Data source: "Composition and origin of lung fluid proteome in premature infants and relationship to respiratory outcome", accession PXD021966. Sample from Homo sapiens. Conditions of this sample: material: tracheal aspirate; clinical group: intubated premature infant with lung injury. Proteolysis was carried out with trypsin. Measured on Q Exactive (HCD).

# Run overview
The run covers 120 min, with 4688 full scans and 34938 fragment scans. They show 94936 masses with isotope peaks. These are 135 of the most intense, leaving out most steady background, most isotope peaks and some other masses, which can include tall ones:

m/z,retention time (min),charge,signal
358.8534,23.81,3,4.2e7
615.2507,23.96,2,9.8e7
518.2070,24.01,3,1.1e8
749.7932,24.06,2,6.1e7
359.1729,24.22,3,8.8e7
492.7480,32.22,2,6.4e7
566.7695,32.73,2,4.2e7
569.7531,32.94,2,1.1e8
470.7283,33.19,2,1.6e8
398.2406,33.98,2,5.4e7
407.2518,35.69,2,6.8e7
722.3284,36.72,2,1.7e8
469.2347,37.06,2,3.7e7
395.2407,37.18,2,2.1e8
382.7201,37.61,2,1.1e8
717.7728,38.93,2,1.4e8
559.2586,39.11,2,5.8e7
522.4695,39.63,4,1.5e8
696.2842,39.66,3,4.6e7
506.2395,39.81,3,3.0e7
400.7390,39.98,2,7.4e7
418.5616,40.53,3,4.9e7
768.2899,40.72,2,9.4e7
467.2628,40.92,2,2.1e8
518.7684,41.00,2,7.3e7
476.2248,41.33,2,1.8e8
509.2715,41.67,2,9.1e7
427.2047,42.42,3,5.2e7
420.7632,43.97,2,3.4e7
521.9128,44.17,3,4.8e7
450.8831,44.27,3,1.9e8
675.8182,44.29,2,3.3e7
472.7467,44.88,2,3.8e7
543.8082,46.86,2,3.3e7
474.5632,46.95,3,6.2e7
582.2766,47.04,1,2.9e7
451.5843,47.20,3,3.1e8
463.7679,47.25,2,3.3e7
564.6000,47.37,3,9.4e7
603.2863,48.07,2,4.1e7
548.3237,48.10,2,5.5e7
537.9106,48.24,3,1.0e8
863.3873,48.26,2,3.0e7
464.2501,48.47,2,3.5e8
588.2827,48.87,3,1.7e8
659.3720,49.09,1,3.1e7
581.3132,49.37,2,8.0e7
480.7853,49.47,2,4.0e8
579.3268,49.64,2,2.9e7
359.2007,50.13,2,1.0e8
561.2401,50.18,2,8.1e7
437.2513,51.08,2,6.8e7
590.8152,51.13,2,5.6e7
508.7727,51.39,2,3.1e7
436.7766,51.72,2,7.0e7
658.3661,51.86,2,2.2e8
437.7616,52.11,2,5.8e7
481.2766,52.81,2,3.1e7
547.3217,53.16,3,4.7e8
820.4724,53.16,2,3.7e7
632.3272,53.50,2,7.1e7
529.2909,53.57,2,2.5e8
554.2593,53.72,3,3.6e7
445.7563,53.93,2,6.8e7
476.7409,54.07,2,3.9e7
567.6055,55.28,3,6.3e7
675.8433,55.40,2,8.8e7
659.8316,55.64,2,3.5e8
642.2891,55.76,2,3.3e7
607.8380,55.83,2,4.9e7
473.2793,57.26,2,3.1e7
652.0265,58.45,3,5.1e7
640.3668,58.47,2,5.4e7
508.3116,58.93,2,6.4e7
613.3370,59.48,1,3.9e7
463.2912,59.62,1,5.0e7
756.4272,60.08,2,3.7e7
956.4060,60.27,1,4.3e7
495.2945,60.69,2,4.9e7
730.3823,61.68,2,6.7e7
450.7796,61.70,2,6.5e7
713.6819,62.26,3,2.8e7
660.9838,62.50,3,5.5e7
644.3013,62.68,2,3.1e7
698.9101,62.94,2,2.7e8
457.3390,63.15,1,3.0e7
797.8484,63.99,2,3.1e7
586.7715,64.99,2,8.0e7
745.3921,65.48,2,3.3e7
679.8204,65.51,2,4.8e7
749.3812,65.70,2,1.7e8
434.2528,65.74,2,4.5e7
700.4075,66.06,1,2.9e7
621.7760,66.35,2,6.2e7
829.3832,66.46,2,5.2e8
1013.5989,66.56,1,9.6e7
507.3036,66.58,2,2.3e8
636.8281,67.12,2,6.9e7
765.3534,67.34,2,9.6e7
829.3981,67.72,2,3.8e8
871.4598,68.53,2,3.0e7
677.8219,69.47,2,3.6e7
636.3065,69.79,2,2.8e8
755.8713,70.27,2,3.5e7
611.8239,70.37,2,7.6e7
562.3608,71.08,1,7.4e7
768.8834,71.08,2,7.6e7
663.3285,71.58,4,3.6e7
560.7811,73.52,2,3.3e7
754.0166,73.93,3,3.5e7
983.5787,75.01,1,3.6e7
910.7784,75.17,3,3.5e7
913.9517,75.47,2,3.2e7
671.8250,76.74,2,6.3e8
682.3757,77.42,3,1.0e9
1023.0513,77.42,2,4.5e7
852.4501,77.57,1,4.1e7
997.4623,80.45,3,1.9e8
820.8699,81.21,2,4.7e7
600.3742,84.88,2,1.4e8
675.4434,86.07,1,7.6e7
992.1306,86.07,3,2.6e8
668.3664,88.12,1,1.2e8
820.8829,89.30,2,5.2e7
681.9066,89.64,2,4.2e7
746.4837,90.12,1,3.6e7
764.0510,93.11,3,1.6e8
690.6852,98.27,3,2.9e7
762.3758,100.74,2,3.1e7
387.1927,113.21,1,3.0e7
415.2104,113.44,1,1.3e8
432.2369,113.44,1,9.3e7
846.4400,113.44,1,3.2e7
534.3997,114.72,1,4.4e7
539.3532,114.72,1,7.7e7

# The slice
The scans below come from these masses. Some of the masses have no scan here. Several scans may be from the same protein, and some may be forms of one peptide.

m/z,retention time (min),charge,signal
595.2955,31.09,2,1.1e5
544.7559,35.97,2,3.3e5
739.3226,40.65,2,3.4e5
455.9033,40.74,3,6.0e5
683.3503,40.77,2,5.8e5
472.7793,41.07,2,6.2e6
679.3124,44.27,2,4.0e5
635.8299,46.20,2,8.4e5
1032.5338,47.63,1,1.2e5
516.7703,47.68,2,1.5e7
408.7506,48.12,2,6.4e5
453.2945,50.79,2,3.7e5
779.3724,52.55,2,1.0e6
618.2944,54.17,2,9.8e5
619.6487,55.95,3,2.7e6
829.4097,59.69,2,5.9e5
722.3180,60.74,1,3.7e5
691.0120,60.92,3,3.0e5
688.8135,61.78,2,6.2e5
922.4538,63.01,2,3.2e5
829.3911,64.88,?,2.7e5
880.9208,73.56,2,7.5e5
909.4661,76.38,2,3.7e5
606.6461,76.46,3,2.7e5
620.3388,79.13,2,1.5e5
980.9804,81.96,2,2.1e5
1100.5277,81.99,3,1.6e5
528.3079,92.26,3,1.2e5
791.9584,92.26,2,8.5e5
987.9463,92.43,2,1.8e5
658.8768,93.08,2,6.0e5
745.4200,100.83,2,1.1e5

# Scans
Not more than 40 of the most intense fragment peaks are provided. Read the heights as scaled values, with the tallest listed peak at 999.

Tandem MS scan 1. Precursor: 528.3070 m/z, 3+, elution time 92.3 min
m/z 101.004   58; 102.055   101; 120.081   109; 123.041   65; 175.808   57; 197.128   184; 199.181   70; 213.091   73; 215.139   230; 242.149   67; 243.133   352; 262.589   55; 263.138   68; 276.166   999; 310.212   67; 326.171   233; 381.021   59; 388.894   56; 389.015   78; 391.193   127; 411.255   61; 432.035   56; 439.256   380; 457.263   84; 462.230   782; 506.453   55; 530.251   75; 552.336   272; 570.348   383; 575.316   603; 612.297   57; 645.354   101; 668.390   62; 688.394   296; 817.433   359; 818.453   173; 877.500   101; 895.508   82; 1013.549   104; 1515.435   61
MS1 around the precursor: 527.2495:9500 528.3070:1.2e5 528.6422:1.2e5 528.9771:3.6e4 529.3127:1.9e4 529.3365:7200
Candidates:
1. LELTLPVELLADTR | 99%
Source protein: BPI fold-containing family B member 2 (BPIFB2, Q8N4F0)
Labelled peaks: imm(E) = 102.055, internal PV = 197.128, a(2) = 215.139, b(2) = 243.133, y(2) = 276.166, internal LPV = 310.212, internal PVE = 326.171, y(3) = 391.193, internal TLPV = 411.255, b(4)-H2O = 439.256, b(4) = 457.263, y(4) = 462.230, b(5)-H2O = 552.336, b(5) = 570.348, y(5) = 575.316, y(6) = 688.394, y(7) = 817.433, b(8)-H2O = 877.500, b(8) = 895.508, y(9) = 1013.549

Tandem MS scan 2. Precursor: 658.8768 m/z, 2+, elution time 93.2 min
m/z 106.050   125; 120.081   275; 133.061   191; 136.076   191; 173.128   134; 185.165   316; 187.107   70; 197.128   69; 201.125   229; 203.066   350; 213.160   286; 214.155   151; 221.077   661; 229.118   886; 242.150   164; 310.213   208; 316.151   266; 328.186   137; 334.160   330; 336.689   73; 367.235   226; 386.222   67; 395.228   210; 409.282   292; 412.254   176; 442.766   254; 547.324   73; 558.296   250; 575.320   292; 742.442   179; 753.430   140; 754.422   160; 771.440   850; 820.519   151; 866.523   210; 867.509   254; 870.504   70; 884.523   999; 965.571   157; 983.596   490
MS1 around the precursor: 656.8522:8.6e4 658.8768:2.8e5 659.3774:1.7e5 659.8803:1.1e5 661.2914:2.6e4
Candidates:
1. QIGLYPVLVIDS | 99%
Source protein: Polymeric immunoglobulin receptor (PIGR, P01833)
Labelled peaks: y(1) = 106.050, imm(Y) = 136.076, internal VL-CO = 185.165, internal PV = 197.128, internal ID-CO = 201.125, y(2)-H2O = 203.066, internal VL = 213.160, a(2) = 214.155, y(2) = 221.077, internal ID = 229.118, b(2) = 242.150, internal PVL = 310.213, y(3)-H2O = 316.151, internal VID = 328.186, y(3) = 334.160, b(4)-NH3 = 395.228, internal PVLV = 409.282, b(4) = 412.254, a(5) = 547.324, b(5)-NH3 = 558.296, b(5) = 575.320, y(7) = 742.442, b(7)-H2O = 753.430, b(7)-NH3 = 754.422, b(7) = 771.440, b(8)-H2O = 866.523, b(8) = 884.523, b(9)-H2O = 965.571, b(9) = 983.596

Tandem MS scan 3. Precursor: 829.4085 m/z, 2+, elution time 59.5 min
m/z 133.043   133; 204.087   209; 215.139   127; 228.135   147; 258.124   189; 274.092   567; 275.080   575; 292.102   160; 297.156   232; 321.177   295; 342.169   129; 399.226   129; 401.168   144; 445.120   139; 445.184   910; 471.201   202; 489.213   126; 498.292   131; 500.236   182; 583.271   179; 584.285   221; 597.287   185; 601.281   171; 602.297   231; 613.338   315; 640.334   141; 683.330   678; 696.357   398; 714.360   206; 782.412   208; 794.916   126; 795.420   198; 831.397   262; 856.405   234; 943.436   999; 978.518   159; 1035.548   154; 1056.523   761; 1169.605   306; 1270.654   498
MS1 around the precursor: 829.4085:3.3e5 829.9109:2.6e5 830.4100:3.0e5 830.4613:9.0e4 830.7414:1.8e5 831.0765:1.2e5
Candidates:
1. GGC[Carbamidomethyl]ITLISSEGYVSSK | 99%
Source protein: Polymeric immunoglobulin receptor (PIGR, P01833)
Labelled peaks: imm(C(cam)) = 133.043, internal IT = 215.139, b(3) = 275.080, y(3) = 321.177, b(5)-H2O = 471.201, b(5) = 489.213, b(6)-H2O = 584.285, b(6) = 602.297, y(6) = 640.334, y(8) = 856.405, y(9) = 943.436, y(10) = 1056.523, y(11) = 1169.605, y(12) = 1270.654

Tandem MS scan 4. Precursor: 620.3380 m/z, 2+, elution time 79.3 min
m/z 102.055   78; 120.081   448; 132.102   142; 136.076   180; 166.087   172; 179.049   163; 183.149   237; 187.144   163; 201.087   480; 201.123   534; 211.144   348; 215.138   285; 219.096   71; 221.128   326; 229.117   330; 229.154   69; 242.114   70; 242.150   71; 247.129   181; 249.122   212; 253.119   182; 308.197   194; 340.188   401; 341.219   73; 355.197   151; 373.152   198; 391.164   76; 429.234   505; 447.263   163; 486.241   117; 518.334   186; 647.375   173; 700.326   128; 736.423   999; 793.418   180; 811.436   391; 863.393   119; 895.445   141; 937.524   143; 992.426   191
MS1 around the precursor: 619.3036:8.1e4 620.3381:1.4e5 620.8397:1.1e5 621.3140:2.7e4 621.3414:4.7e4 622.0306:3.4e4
Candidates:
1. ITGTMPPLPLEA | 85%
Source protein: Monocyte differentiation antigen CD14 (CD14, P08571)
Labelled peaks: imm(E) = 102.055, a(2) = 187.144, y(2)-H2O = 201.087, b(2) = 215.138, y(2) = 219.096, internal PPL = 308.197, internal PLE = 340.188, b(4)-H2O = 355.197, internal TGTM = 391.164, y(4) = 429.234, b(5)-H2O = 486.241, internal PPLPL = 518.334, internal PPLPLE = 647.375, y(7) = 736.423, b(8) = 811.436

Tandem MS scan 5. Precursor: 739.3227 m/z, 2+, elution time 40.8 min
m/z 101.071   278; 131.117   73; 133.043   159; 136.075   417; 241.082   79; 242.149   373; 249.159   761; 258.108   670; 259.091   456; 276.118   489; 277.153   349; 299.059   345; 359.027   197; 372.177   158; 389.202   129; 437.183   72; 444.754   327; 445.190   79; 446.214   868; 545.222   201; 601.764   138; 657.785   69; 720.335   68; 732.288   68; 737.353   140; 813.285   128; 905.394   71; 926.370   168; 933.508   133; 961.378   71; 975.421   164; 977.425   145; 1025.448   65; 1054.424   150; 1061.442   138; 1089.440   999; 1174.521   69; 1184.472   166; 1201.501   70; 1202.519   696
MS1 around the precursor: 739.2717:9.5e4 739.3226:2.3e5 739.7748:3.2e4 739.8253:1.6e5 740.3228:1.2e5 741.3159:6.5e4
Candidates:
1. YLC[Carbamidomethyl]GAHSDGQLQE | 99%
Source protein: Polymeric immunoglobulin receptor (PIGR, P01833)
Labelled peaks: imm(Q) = 101.071, imm(C(cam)) = 133.043, imm(Y) = 136.075, internal QL = 242.149, a(2) = 249.159, y(2)-H2O = 258.108, y(2)-NH3 = 259.091, y(2) = 276.118, b(2) = 277.153, y(3)-NH3 = 372.177, y(3) = 389.202, b(3) = 437.183, b(10)^2+ = 545.222, b(11)^2+ = 601.764, y(12)^2+ = 657.785, b(9) = 961.378, a(10) = 1061.442, b(10) = 1089.440, a(11) = 1174.521, b(11) = 1202.519

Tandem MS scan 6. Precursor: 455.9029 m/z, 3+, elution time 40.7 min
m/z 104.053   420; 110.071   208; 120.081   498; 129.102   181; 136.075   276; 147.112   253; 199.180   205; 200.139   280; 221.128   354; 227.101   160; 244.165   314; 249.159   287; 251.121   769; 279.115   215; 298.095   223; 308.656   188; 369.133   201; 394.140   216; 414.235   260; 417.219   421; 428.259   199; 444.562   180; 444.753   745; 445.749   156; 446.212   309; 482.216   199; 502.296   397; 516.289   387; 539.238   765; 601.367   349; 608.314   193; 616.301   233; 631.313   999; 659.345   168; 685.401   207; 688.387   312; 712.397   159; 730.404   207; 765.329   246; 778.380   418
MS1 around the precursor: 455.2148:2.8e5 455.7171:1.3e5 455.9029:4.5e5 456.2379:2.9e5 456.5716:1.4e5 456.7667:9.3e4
Candidates:
1. HC[Carbamidomethyl]ALGPEVANVAK | 99%
Source protein: Polymeric immunoglobulin receptor (PIGR, P01833)
Labelled peaks: imm(H) = 110.071, y(1)-H2O = 129.102, y(1) = 147.112, y(2)-H2O = 200.139, b(2) = 298.095, b(3) = 369.133, y(8)^2+ = 414.235, b(4) = 482.216, y(5) = 502.296, b(5) = 539.238, y(6) = 601.367, y(7)-H2O = 712.397, y(7) = 730.404, b(7) = 765.329

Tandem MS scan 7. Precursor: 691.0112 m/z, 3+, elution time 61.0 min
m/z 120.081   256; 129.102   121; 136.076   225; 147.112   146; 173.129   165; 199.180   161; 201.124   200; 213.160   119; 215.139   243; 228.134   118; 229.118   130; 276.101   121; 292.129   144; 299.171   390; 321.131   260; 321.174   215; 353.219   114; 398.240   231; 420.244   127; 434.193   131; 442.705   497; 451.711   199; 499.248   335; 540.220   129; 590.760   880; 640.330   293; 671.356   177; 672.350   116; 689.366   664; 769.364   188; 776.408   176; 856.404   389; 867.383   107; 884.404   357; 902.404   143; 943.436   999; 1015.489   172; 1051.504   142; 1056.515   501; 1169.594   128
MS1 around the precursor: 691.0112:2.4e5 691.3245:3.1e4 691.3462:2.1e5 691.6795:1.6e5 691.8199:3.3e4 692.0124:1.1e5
Against scan 3, this peptide measures about 413.21 Da heavier. The peaks in common include scan 3's y(3), y(6), y(8), y(9), y(10) and y(11). Moved by the same mass: scan 3's b(5) to 902.404 (b(9) here), b(6) to 1015.489 (b(10) here).
Candidates:
1. Q[Deamidated]GARGGC[Carbamidomethyl]ITLISSEGYVSSK | 80%
Source protein: Polymeric immunoglobulin receptor (PIGR, P01833), if the peptide is right
Labelled peaks: y(1)-H2O = 129.102, imm(Y) = 136.076, y(1) = 147.112, internal IS-CO = 173.129, internal IS = 201.124, internal IT = 215.139, y(3) = 321.174, y(4) = 420.244, b(9)-H2O^2+ = 442.705, b(9)^2+ = 451.711, b(10)-H2O^2+ = 499.248, y(6) = 640.330, y(7) = 769.364, y(8) = 856.404, b(9)-H2O = 884.404, b(9) = 902.404, y(9) = 943.436, b(10) = 1015.489, y(10) = 1056.515, y(11) = 1169.594

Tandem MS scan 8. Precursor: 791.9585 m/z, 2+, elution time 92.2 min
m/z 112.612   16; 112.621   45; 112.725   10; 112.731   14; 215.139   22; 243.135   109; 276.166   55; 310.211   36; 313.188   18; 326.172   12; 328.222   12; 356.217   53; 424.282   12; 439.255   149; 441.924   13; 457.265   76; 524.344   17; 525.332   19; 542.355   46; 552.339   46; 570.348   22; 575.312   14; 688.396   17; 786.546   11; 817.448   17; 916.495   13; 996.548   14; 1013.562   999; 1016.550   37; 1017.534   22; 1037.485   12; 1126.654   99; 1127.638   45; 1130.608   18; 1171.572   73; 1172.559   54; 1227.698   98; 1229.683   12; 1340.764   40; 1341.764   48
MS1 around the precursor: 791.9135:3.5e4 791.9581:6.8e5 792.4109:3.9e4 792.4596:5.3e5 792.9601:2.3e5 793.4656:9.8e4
The same neutral mass as scan 1, in a different charge state and at about the same time. Recurring here: scan 1's b(2), b(4), b(5), y(2), y(5), y(6), y(7) and y(9).
Candidates:
1. LELTLPVELLADTR | 99%
Source protein: BPI fold-containing family B member 2 (BPIFB2, Q8N4F0)
Labelled peaks: a(2) = 215.139, b(2) = 243.135, y(2) = 276.166, internal LPV = 310.211, internal PVE = 326.172, a(3) = 328.222, b(3) = 356.217, b(4)-H2O = 439.255, b(4) = 457.265, a(5) = 542.355, b(5)-H2O = 552.339, b(5) = 570.348, y(5) = 575.312, y(6) = 688.396, y(7) = 817.448, y(8) = 916.495, y(9) = 1013.562, y(10) = 1126.654, y(11) = 1227.698, y(12) = 1340.764, y(12) iso1 = 1341.764

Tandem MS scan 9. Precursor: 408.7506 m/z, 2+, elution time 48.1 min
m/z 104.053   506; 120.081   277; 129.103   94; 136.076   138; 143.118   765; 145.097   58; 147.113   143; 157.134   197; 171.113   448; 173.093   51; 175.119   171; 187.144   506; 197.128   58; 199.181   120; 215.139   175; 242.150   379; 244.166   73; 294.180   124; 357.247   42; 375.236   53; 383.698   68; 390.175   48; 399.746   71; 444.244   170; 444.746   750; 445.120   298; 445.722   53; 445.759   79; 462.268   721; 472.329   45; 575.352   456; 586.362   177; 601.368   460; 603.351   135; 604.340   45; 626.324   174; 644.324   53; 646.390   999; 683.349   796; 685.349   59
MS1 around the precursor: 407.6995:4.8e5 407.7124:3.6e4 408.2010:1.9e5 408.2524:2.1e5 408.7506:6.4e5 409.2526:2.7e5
Candidates:
1. GLALSSLR | 99%
Source protein: Monocyte differentiation antigen CD14 (CD14, P08571)
Labelled peaks: a(2) = 143.118, b(2) = 171.113, y(1) = 175.119, b(3) = 242.150, y(3) = 375.236, precursor-H2O^2+ = 399.746, y(4) = 462.268, y(5) = 575.352, y(6) = 646.390

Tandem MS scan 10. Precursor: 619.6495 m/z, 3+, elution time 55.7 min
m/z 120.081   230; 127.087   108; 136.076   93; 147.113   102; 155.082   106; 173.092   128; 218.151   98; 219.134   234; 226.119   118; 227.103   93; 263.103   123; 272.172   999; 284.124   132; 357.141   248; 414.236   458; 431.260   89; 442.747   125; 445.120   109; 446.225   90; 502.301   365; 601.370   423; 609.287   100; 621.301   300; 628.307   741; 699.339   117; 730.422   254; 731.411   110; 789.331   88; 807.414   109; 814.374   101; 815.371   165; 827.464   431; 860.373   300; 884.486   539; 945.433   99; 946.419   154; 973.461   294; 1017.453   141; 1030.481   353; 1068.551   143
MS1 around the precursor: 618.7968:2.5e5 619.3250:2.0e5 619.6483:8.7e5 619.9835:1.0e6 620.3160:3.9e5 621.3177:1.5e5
Relative to scan 6, the neutral mass is about 491.24 Da heavier. Recurring here: scan 6's y(1), y(5), y(6) and y(8)^2+. Shifted by that mass: that scan's b(2) to 789.331 (b(7) here), b(3) to 860.373 (b(8) here), b(4) to 973.461 (b(9) here), b(5) to 1030.481 (b(10) here).
Candidates:
1. GSVTFHC[Carbamidomethyl]ALGPEVANVAK | 99%
Source protein: Polymeric immunoglobulin receptor (PIGR, P01833)
Labelled peaks: imm(F) = 120.081, internal GP-CO = 127.087, y(1) = 147.113, internal GP = 155.082, y(2) = 218.151, b(3)-H2O = 226.119, internal PE = 227.103, internal GPE = 284.124, y(8)^2+ = 414.236, y(4) = 431.260, y(9)^2+ = 442.747, y(5) = 502.301, y(6) = 601.370, b(7) = 789.331, y(15)^2+ = 807.414, y(8) = 827.464, b(8) = 860.373, y(9) = 884.486, b(9) = 973.461, b(10) = 1030.481

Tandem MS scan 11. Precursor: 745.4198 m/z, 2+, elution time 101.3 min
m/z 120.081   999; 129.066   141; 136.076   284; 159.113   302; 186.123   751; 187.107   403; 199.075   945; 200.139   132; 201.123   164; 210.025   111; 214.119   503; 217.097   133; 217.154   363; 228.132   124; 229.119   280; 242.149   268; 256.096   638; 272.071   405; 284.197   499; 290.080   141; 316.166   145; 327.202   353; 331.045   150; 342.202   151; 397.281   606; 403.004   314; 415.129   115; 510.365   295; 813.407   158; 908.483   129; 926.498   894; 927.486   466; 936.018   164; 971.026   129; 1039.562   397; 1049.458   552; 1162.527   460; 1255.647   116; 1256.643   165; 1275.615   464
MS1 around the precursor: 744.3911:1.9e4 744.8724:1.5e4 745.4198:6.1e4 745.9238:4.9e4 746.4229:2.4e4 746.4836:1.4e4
Candidates:
1. LDIQGTGQLLFSVV | 90%
Source protein: Polymeric immunoglobulin receptor (PIGR, P01833)
Labelled peaks: imm(F) = 120.081, a(2) = 201.123, y(2) = 217.154, b(2) = 229.119, b(3) = 342.202, b(8) = 813.407, b(9)-H2O = 908.483, b(9) = 926.498, b(10) = 1039.562, b(12)-H2O = 1255.647, b(12)-NH3 = 1256.643

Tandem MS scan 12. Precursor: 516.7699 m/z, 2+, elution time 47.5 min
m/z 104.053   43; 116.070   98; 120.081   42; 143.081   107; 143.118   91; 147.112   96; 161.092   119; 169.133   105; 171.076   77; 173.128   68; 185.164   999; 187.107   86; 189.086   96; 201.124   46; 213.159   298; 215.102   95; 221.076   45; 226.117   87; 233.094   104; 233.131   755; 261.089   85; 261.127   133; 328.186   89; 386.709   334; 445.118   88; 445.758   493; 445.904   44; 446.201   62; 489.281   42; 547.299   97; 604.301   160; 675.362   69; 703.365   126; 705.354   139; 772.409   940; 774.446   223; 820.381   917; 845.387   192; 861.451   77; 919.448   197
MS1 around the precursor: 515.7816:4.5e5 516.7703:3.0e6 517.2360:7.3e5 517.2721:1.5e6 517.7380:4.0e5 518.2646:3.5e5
Candidates:
1. LVDSEGWVK | 99%
Source protein: Polymeric immunoglobulin receptor (PIGR, P01833)
Labelled peaks: y(1) = 147.112, a(2) = 185.164, b(2) = 213.159, b(3) = 328.186, y(4) = 489.281, y(6) = 705.354, y(7) = 820.381, y(8) = 919.448

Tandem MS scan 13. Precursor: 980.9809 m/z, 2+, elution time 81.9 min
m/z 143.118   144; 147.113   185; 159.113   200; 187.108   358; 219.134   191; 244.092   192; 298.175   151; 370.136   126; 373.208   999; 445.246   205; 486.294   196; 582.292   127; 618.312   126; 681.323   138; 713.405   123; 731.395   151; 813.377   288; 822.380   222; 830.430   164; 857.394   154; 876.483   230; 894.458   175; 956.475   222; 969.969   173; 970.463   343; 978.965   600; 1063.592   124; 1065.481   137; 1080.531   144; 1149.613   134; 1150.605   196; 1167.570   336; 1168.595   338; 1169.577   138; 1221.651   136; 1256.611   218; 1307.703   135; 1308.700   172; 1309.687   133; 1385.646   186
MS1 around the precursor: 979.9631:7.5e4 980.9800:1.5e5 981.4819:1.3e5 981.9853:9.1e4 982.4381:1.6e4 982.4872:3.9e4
Candidates:
1. SPIFGPEEVNSVEGNSVSI | 90%
Source protein: Polymeric immunoglobulin receptor (PIGR, P01833)
Labelled peaks: y(2) = 219.134, b(3) = 298.175, b(4) = 445.246, b(8) = 857.394, b(9) = 956.475, b(12) = 1256.611, b(13) = 1385.646

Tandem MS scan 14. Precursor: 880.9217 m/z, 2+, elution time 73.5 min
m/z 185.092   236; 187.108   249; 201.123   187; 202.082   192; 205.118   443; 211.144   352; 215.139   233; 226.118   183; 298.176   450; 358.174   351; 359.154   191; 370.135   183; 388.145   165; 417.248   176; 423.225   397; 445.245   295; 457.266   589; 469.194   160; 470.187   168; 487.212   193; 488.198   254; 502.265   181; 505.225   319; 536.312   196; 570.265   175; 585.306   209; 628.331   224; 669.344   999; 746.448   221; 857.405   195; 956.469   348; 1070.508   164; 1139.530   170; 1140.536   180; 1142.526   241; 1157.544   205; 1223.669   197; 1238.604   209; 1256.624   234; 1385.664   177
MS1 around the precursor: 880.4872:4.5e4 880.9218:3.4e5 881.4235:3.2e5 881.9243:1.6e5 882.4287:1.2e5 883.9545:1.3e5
Compared with scan 13, this peptide measures about 200.12 Da lighter. Recurring here: that scan's b(3), b(4), b(8), b(9), b(12) and b(13).
Candidates:
1. SPIFGPEEVNSVEGNSV | 99%
Source protein: Polymeric immunoglobulin receptor (PIGR, P01833)
Labelled peaks: b(2) = 185.092, y(2)-H2O = 187.108, internal NS = 202.082, y(2) = 205.118, internal PI = 211.144, b(3) = 298.176, y(4)-H2O = 358.174, y(4)-NH3 = 359.154, internal EGNS = 388.145, a(4) = 417.248, b(4) = 445.245, y(5)-H2O = 487.212, y(5)-NH3 = 488.198, b(5) = 502.265, y(5) = 505.225, b(8) = 857.405, b(9) = 956.469, b(10) = 1070.508, b(11)-H2O = 1139.530, b(11)-H2O iso1 = 1140.536, b(11) = 1157.544, b(12)-H2O = 1238.604, b(12) = 1256.624, b(13) = 1385.664

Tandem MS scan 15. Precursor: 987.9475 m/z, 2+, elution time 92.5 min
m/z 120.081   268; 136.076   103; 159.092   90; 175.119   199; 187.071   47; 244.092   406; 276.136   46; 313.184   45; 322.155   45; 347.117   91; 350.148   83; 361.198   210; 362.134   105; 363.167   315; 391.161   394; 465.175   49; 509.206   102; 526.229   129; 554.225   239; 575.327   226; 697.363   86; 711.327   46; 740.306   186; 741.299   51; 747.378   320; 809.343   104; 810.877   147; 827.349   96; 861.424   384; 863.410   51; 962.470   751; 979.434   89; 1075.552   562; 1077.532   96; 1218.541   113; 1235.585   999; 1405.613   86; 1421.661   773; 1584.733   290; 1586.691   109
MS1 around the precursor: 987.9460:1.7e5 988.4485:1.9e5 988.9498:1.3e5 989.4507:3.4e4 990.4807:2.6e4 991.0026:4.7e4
Candidates:
1. DAGFYWC[Carbamidomethyl]LTNGDTLWR | 99%
Source protein: Polymeric immunoglobulin receptor (PIGR, P01833)
Labelled peaks: imm(F) = 120.081, imm(Y) = 136.076, imm(W) = 159.092, y(1) = 175.119, b(2) = 187.071, b(3) = 244.092, internal AGF = 276.136, internal YW-CO = 322.155, internal WC[Carbamidomethyl] = 347.117, internal YW = 350.148, y(2) = 361.198, a(4) = 363.167, b(4) = 391.161, a(5) = 526.229, b(5) = 554.225, y(4) = 575.327, y(11)^2+ = 711.327, b(6) = 740.306, y(6) = 747.378, y(7) = 861.424, y(8) = 962.470, precursor-NH3^2+ = 979.434, y(9) = 1075.552, y(10)-NH3 = 1218.541, y(10) = 1235.585, y(11) = 1421.661, y(12) = 1584.733

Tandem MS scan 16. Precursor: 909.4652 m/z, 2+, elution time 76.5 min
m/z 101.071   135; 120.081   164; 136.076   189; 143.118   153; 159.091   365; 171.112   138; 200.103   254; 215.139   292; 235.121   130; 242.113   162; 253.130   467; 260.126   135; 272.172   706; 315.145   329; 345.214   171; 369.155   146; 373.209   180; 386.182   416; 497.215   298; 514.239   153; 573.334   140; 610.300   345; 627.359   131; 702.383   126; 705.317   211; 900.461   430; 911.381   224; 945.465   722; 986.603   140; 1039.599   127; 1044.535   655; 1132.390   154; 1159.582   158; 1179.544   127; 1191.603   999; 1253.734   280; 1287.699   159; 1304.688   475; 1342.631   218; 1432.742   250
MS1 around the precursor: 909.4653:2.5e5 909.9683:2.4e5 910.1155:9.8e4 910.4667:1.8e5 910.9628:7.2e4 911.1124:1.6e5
Candidates:
1. QAWQLFVNEESTIPR | 99%
Source protein: Polymeric immunoglobulin receptor (PIGR, P01833)
Labelled peaks: a(1) = 101.071, imm(F) = 120.081, imm(W) = 159.091, b(2) = 200.103, internal TI = 215.139, y(2) = 272.172, internal WQ = 315.145, b(3)-NH3 = 369.155, b(3) = 386.182, b(4)-NH3 = 497.215, b(4) = 514.239, y(5) = 573.334, b(5)-NH3 = 610.300, y(6) = 702.383, precursor-H2O^2+ = 900.461, y(8) = 945.465, y(9) = 1044.535, y(10) = 1191.603, y(11) = 1304.688, y(12) = 1432.742

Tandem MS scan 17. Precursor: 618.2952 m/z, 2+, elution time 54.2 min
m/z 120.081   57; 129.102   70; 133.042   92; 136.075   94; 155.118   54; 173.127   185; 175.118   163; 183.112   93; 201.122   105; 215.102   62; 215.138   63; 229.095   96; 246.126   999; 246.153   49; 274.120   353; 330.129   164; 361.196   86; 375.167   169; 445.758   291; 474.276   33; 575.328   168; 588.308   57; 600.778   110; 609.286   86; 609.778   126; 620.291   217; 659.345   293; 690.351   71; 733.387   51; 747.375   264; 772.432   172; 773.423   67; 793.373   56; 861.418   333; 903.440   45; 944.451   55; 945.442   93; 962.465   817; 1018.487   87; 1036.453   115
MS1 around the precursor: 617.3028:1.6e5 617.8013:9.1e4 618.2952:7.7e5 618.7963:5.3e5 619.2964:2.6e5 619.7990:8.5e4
Compared with scan 15, this peptide measures about 739.30 Da lighter. The peaks in common include scan 15's y(1), y(2), y(4), y(6), y(7) and y(8).
Candidates:
1. C[Carbamidomethyl]LTNGDTLWR | 99%
Source protein: Polymeric immunoglobulin receptor (PIGR, P01833)
Labelled peaks: a(1) = 133.042, y(1) = 175.118, internal LT = 215.138, a(2) = 246.126, b(2) = 274.120, y(2) = 361.196, b(3) = 375.167, y(3) = 474.276, y(4) = 575.328, precursor-H2O^2+ = 609.286, precursor-NH3^2+ = 609.778, y(5) = 690.351, y(6) = 747.375, y(7) = 861.418, y(8)-H2O = 944.451, y(8)-NH3 = 945.442, y(8) = 962.465

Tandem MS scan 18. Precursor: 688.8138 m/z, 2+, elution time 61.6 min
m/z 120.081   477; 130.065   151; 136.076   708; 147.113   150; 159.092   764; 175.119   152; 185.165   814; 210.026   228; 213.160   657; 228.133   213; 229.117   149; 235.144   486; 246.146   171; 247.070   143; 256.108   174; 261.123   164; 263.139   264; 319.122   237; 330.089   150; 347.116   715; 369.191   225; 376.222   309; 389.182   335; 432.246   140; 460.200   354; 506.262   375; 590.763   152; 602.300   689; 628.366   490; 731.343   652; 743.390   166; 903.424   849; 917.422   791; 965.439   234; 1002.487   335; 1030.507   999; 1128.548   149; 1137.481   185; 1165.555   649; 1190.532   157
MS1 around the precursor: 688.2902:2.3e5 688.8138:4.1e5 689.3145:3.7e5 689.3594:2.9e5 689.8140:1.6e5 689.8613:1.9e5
Candidates:
1. WC[Carbamidomethyl]LWEGAQNGR | 99%
Source protein: Polymeric immunoglobulin receptor (PIGR, P01833)
Labelled peaks: imm(W) = 159.092, y(1) = 175.119, a(2) = 319.122, b(2) = 347.116, b(3) = 460.200, y(6) = 602.300, y(7) = 731.343, y(8) = 917.422, y(9) = 1030.507, y(10) = 1190.532

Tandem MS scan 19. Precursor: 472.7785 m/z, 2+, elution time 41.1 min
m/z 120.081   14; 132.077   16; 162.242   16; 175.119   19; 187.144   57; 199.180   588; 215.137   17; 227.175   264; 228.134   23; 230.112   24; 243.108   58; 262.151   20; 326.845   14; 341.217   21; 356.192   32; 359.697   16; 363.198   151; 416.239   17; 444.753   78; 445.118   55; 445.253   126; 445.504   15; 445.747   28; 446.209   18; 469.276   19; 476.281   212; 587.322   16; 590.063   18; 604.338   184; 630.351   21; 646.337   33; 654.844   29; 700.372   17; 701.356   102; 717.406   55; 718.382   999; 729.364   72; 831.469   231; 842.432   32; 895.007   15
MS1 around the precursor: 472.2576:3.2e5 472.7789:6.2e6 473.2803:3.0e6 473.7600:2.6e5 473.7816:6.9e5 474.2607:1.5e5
Candidates:
1. ILNQLTSR | 99%
Source protein: Polymeric immunoglobulin receptor (PIGR, P01833)
Labelled peaks: y(1) = 175.119, internal LT-CO = 187.144, a(2) = 199.180, internal LT = 215.137, b(2) = 227.175, internal LN = 228.134, internal NQ = 243.108, y(2) = 262.151, b(3) = 341.217, internal LNQ = 356.192, y(6)^2+ = 359.697, y(3) = 363.198, y(7)^2+ = 416.239, b(4) = 469.276, y(4) = 476.281, y(5)-NH3 = 587.322, y(5) = 604.338, y(6)-H2O = 700.372, y(6)-NH3 = 701.356, y(6) = 718.382, y(7) = 831.469

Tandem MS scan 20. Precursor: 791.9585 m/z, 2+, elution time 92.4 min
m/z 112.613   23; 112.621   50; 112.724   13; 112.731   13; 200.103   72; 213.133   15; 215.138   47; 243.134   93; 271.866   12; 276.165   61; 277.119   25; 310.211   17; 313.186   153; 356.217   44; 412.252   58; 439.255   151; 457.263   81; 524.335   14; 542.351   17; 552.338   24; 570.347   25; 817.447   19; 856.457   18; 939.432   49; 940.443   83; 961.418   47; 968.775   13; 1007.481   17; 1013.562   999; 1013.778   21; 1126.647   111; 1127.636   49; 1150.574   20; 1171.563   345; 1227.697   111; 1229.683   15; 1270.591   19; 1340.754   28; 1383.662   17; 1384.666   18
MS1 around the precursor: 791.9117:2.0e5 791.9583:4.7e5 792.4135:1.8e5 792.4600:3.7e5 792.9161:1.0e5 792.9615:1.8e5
The same precursor as scan 8 and at about the same time. Shared peaks include that scan's b(4), b(5), y(2), y(7), y(9), y(10), y(11) and y(12).
Candidates:
1. LELTLPVELLADTR | 90%
Source protein: BPI fold-containing family B member 2 (BPIFB2, Q8N4F0)
Labelled peaks: a(2) = 215.138, b(2) = 243.134, y(2) = 276.165, internal LPV = 310.211, b(3) = 356.217, b(4)-H2O = 439.255, b(4) = 457.263, a(5) = 542.351, b(5)-H2O = 552.338, b(5) = 570.347, y(7) = 817.447, y(9) = 1013.562, y(10) = 1126.647, y(11) = 1227.697, y(12) = 1340.754

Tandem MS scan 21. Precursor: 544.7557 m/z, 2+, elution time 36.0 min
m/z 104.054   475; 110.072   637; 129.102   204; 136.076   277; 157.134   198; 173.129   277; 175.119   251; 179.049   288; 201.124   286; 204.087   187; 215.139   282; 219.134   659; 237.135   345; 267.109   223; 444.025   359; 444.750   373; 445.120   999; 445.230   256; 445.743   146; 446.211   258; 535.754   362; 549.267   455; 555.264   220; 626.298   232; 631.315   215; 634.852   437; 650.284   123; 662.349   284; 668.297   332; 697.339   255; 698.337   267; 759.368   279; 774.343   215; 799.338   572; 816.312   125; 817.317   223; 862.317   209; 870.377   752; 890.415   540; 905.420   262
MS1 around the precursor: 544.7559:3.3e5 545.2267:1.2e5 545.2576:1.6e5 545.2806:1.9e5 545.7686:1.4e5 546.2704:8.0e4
Candidates:
1. HVGTEGSMATV | 75%
Source protein: BPI fold-containing family B member 2 (BPIFB2, Q8N4F0), if the peptide is right
Labelled peaks: imm(M) = 104.054, imm(H) = 110.072, y(2)-H2O = 201.124, y(2) = 219.134, b(2) = 237.135, precursor-H2O^2+ = 535.754, b(7)-H2O = 650.284, b(7) = 668.297, b(8) = 799.338, b(9) = 870.377

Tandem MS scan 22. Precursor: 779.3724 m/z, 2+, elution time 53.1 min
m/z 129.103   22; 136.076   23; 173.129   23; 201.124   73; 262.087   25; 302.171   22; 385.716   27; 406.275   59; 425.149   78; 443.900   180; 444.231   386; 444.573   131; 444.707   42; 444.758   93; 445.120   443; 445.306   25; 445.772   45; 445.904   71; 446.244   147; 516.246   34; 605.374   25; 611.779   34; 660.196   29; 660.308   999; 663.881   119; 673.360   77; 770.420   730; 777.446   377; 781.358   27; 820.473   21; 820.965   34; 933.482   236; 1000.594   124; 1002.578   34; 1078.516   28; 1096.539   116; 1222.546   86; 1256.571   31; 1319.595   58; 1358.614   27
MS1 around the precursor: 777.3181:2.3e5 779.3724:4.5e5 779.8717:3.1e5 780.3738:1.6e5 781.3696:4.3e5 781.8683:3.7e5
Candidates:
1. SITC[Carbamidomethyl]YYPPTSVNR | 99%
Source protein: Polymeric immunoglobulin receptor (PIGR, P01833)
Labelled peaks: imm(Y) = 136.076, a(2) = 173.129, b(2) = 201.124, b(3) = 302.171, y(7)^2+ = 385.716, internal TC[Carbamidomethyl]Y = 425.149, y(6) = 673.360, y(7) = 770.420, y(8) = 933.482, y(9)-H2O = 1078.516, y(9) = 1096.539, y(10) = 1256.571

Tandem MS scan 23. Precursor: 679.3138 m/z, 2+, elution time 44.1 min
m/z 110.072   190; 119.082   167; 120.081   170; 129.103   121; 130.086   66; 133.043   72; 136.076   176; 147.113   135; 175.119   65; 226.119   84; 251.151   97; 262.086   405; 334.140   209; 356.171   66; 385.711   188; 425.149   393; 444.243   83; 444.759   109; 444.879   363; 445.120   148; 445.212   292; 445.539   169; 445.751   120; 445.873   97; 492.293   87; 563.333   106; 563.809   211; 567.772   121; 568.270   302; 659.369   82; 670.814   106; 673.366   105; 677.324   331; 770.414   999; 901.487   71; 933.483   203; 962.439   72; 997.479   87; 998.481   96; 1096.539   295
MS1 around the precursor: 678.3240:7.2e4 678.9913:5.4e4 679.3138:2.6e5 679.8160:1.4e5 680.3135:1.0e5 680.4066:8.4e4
Compared with scan 22, this peptide measures about 200.12 Da lighter. The peaks in common include that scan's y(6), y(7), y(7)^2+, y(8) and y(9).
Candidates:
1. TC[Carbamidomethyl]YYPPTSVNR | 99%
Source protein: Polymeric immunoglobulin receptor (PIGR, P01833)
Labelled peaks: imm(C(cam)) = 133.043, imm(Y) = 136.076, y(1) = 175.119, b(2) = 262.086, y(7)^2+ = 385.711, b(3) = 425.149, y(6) = 673.366, y(7) = 770.414, y(8) = 933.483, y(9) = 1096.539

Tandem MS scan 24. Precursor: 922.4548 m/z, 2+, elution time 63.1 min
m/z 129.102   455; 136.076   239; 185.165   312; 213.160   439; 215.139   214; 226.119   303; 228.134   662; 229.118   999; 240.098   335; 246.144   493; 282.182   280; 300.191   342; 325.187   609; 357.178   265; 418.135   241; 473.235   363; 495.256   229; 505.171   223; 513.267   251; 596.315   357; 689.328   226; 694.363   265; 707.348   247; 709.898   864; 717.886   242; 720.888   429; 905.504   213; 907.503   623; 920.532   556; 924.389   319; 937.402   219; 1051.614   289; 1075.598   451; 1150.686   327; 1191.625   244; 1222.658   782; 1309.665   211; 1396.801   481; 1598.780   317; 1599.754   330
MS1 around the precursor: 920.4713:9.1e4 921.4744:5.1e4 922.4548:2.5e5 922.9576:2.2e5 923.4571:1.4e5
Candidates:
1. VLSIAQAHSPAFSC[Carbamidomethyl]EQV | 90%
Source protein: Monocyte differentiation antigen CD14 (CD14, P08571)
Labelled peaks: a(2) = 185.165, b(2) = 213.160, y(2)-H2O = 228.134, y(2)-NH3 = 229.118, y(2) = 246.144, b(3)-H2O = 282.182, b(3) = 300.191, y(3)-H2O = 357.178, internal SC[Carbamidomethyl]EQ = 505.171, b(9) = 907.503, y(8) = 937.402, b(11) = 1075.598, b(12) = 1222.658, b(13) = 1309.665, b(15) = 1598.780

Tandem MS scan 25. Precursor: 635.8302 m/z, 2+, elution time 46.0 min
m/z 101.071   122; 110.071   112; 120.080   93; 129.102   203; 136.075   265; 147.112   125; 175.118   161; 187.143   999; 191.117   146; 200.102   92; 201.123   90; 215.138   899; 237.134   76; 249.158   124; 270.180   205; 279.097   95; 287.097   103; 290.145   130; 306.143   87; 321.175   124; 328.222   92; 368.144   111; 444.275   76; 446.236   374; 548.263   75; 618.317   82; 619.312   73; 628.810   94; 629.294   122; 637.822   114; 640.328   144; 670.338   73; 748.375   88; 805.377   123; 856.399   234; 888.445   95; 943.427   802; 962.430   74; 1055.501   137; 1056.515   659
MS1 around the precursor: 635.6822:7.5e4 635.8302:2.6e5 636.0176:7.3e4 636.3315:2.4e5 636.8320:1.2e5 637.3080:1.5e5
Relative to scan 3, the neutral mass is about 387.16 Da lighter. Recurring here: that scan's y(3), y(6), y(8), y(9) and y(10). Moved by the same mass: that scan's b(6) to 215.138 (b(2) here).
Candidates:
1. TLISSEGYVSSK | 99%
Source protein: Polymeric immunoglobulin receptor (PIGR, P01833)
Labelled peaks: y(1)-H2O = 129.102, imm(Y) = 136.075, y(1) = 147.112, a(2) = 187.143, internal IS = 201.123, b(2) = 215.138, y(3) = 321.175, b(3) = 328.222, y(6) = 640.328, b(7)-H2O = 670.338, y(8) = 856.399, y(9) = 943.427, y(10) = 1056.515

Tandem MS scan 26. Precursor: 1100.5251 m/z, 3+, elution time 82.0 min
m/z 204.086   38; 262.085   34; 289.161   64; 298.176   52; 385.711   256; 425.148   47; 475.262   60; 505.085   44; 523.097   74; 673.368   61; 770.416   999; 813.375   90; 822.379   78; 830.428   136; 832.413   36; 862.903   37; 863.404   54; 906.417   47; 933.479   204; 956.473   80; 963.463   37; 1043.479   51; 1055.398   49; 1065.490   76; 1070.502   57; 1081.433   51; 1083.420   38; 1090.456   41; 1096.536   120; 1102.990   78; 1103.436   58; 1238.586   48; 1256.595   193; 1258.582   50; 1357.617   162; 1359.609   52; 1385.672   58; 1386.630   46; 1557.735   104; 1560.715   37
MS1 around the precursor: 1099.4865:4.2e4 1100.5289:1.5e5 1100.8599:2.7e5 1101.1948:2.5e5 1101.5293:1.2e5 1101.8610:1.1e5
Compared with scan 13, the neutral mass is about 1338.61 Da heavier. The two peak together, so the shorter may have broken off the longer in the ion source. Recurring here: that scan's b(3) and b(9). Moved by the same mass: scan 13's y(2) to 1557.735 (y(13) here).
Candidates:
1. SPIFGPEEVNSVEGNSVSITC[Carbamidomethyl]YYPPTSVNR | 90%
Source protein: Polymeric immunoglobulin receptor (PIGR, P01833)
Labelled peaks: internal TC[Carbamidomethyl] = 262.085, y(2) = 289.161, b(3) = 298.176, y(7)^2+ = 385.711, internal TC[Carbamidomethyl]Y = 425.148, y(4) = 475.262, y(6) = 673.368, y(7) = 770.416, y(8) = 933.479, b(9) = 956.473, y(9) = 1096.536, y(11) = 1357.617, y(13) = 1557.735

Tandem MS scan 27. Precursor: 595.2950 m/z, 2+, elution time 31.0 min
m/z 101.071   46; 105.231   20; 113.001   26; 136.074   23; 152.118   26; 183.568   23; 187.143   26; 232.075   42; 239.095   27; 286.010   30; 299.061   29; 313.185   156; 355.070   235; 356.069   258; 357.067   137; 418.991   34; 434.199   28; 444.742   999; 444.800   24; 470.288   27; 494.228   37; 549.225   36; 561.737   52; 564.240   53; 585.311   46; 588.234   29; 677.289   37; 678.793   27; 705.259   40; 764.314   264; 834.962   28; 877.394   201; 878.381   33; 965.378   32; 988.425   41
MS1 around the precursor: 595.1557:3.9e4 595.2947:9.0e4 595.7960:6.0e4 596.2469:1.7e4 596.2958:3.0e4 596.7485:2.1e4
Candidates:
1. IAQLSQDDSGR | 99%
Source protein: Polymeric immunoglobulin receptor (PIGR, P01833)
Labelled peaks: imm(Q) = 101.071, b(3) = 313.185, y(4) = 434.199, y(9)-H2O^2+ = 494.228, y(5) = 549.225, y(6) = 677.289, y(7) = 764.314, y(8) = 877.394, y(9)-NH3 = 988.425

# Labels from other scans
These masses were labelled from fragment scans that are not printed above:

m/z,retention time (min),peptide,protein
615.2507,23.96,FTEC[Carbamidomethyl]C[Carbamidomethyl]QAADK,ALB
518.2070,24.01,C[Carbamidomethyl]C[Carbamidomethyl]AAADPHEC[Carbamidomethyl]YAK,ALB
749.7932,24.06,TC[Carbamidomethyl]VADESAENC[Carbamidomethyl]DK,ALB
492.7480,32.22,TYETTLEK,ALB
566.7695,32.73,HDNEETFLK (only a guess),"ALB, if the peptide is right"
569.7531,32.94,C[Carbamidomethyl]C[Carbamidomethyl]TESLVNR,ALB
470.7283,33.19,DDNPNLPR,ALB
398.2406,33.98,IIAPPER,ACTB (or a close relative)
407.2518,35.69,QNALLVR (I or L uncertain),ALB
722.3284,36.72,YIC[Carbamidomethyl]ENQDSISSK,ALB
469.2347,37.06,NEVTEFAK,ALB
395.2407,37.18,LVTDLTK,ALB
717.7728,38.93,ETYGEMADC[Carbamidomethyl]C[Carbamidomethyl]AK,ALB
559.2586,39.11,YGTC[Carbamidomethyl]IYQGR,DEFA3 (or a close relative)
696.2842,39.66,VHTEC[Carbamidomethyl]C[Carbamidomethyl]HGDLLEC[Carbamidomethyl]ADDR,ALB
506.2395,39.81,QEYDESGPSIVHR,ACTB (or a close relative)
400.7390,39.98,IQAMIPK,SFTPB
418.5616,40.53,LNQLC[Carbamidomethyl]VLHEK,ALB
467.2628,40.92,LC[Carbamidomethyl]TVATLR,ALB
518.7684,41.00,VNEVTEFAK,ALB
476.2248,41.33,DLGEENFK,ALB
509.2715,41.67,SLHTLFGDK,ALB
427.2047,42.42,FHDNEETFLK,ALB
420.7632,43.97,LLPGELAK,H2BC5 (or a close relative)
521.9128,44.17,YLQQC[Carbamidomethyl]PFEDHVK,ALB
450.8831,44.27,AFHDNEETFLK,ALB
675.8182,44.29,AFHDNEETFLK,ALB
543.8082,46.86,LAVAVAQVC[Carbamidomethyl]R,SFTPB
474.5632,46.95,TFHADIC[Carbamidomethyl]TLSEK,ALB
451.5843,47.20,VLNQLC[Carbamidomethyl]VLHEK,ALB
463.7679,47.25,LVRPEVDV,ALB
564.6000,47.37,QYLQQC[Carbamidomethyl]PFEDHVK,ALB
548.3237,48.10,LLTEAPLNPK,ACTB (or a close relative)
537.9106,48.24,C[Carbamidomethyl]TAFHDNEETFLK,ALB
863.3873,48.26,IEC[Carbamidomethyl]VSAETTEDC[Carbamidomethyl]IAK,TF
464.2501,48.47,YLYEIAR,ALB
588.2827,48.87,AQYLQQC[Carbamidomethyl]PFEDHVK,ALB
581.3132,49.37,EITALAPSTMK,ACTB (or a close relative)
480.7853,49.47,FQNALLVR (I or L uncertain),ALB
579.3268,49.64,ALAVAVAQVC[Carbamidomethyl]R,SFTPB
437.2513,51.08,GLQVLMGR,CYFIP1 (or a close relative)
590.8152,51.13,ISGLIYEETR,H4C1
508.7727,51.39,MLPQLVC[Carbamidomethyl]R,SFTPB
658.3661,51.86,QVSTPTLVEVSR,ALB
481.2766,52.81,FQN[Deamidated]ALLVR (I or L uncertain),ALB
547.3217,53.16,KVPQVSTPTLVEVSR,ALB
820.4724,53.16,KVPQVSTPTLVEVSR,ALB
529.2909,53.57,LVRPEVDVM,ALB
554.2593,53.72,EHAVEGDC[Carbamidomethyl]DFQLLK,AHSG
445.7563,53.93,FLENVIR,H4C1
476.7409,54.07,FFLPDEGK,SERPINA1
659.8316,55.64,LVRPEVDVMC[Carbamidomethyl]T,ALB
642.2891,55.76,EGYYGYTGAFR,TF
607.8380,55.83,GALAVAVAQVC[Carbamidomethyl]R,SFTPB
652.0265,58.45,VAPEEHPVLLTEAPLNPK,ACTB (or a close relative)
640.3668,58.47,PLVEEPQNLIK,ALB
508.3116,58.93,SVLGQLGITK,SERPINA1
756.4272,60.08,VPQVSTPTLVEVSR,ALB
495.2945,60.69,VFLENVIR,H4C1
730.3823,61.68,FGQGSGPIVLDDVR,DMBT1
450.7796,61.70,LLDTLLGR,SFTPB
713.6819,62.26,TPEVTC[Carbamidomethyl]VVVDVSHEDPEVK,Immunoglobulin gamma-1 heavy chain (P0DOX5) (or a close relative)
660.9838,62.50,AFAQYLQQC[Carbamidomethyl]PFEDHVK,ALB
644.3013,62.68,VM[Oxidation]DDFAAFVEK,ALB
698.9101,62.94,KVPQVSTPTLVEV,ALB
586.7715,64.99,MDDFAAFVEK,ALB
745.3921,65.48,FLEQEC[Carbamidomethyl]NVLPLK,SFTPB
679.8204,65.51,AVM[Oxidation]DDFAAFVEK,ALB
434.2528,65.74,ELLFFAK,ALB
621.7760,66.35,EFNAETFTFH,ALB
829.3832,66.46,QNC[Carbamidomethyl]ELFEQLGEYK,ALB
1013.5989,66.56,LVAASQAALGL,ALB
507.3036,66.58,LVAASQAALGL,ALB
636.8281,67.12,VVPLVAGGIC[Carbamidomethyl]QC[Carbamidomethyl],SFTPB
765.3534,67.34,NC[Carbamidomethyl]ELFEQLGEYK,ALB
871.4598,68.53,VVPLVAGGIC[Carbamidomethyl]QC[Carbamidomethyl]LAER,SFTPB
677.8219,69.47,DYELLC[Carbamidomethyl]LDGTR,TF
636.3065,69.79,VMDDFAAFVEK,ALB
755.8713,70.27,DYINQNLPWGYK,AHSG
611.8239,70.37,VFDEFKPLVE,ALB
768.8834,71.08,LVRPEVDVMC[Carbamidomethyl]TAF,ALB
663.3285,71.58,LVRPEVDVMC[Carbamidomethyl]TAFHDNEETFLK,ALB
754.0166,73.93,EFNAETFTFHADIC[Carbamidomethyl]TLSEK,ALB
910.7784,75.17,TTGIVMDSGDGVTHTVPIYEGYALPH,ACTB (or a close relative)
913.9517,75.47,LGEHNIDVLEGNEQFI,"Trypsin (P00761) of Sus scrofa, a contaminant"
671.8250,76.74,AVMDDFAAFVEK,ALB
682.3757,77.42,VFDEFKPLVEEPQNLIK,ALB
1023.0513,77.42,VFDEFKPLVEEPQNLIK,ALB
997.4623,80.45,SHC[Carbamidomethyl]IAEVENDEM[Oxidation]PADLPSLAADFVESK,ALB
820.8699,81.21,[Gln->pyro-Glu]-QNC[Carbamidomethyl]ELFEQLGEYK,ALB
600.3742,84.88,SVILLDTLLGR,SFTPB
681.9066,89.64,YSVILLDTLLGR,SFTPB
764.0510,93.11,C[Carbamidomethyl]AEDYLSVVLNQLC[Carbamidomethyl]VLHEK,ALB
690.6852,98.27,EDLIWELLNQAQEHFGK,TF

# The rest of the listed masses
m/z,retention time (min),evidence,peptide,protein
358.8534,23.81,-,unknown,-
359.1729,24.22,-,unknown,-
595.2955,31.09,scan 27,IAQLSQDDSGR,PIGR
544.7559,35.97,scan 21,HVGTEGSMATV (uncertain),"BPIFB2, if the peptide is right"
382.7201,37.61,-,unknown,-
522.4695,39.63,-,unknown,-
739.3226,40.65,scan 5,YLC[Carbamidomethyl]GAHSDGQLQE,PIGR
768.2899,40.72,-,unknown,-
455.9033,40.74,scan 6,HC[Carbamidomethyl]ALGPEVANVAK,PIGR
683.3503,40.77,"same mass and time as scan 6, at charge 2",HC[Carbamidomethyl]ALGPEVANVAK,PIGR
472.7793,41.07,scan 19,ILNQLTSR,PIGR
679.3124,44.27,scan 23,TC[Carbamidomethyl]YYPPTSVNR,PIGR
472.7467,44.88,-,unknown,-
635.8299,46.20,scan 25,TLISSEGYVSSK,PIGR
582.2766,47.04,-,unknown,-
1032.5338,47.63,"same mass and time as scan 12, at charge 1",LVDSEGWVK,PIGR
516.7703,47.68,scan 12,LVDSEGWVK,PIGR
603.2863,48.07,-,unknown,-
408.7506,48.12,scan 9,GLALSSLR,CD14
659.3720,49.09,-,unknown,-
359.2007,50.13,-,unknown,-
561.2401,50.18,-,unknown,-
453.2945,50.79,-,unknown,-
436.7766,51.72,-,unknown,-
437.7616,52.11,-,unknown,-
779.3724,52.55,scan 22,SITC[Carbamidomethyl]YYPPTSVNR,PIGR
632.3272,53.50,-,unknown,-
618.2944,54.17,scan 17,C[Carbamidomethyl]LTNGDTLWR,PIGR
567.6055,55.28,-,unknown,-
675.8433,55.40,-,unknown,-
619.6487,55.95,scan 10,GSVTFHC[Carbamidomethyl]ALGPEVANVAK,PIGR
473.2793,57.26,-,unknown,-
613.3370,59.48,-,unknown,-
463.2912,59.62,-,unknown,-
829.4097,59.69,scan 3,GGC[Carbamidomethyl]ITLISSEGYVSSK,PIGR
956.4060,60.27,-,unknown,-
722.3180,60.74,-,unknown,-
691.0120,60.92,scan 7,Q[Deamidated]GARGGC[Carbamidomethyl]ITLISSEGYVSSK (uncertain),"PIGR, if the peptide is right"
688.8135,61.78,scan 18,WC[Carbamidomethyl]LWEGAQNGR,PIGR
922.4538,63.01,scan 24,VLSIAQAHSPAFSC[Carbamidomethyl]EQV,CD14
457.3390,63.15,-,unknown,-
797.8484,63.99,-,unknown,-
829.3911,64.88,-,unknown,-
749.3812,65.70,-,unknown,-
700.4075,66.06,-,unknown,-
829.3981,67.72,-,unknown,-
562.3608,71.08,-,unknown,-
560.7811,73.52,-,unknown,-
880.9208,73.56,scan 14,SPIFGPEEVNSVEGNSV,PIGR
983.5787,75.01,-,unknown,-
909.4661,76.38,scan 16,QAWQLFVNEESTIPR,PIGR
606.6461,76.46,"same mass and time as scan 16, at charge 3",QAWQLFVNEESTIPR,PIGR
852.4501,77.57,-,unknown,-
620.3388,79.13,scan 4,ITGTMPPLPLEA,CD14
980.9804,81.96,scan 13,SPIFGPEEVNSVEGNSVSI,PIGR
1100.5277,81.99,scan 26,SPIFGPEEVNSVEGNSVSITC[Carbamidomethyl]YYPPTSVNR,PIGR
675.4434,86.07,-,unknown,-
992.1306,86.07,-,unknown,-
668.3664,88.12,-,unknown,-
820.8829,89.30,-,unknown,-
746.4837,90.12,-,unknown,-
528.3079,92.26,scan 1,LELTLPVELLADTR,BPIFB2
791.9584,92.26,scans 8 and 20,LELTLPVELLADTR,BPIFB2
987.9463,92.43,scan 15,DAGFYWC[Carbamidomethyl]LTNGDTLWR,PIGR
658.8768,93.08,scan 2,QIGLYPVLVIDS,PIGR
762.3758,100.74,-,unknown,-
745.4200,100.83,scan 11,LDIQGTGQLLFSVV,PIGR
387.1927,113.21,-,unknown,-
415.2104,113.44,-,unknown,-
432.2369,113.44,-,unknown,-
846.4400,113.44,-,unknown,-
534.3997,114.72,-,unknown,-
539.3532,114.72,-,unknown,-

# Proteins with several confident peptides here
- Scans 2, 3, 5, 6, 10, 11, 12, 13, 14, 15, 16, 17, 18, 19, 22, 23, 25, 26 and 27: 19 peptides of Polymeric immunoglobulin receptor (PIGR, P01833). These scans cover residues 20-49, 62-77, 97-107, 168-179, 193-206, 251-268, 323-335, 340-354, 384-394, 398-406 and 427-450 of its 764 residues. Scan 7 may belong here too.
- Scans 4, 9 and 24: 3 peptides of Monocyte differentiation antigen CD14 (CD14, P08571). These scans cover residues 128-139, 141-148 and 174-190 of its 375 residues.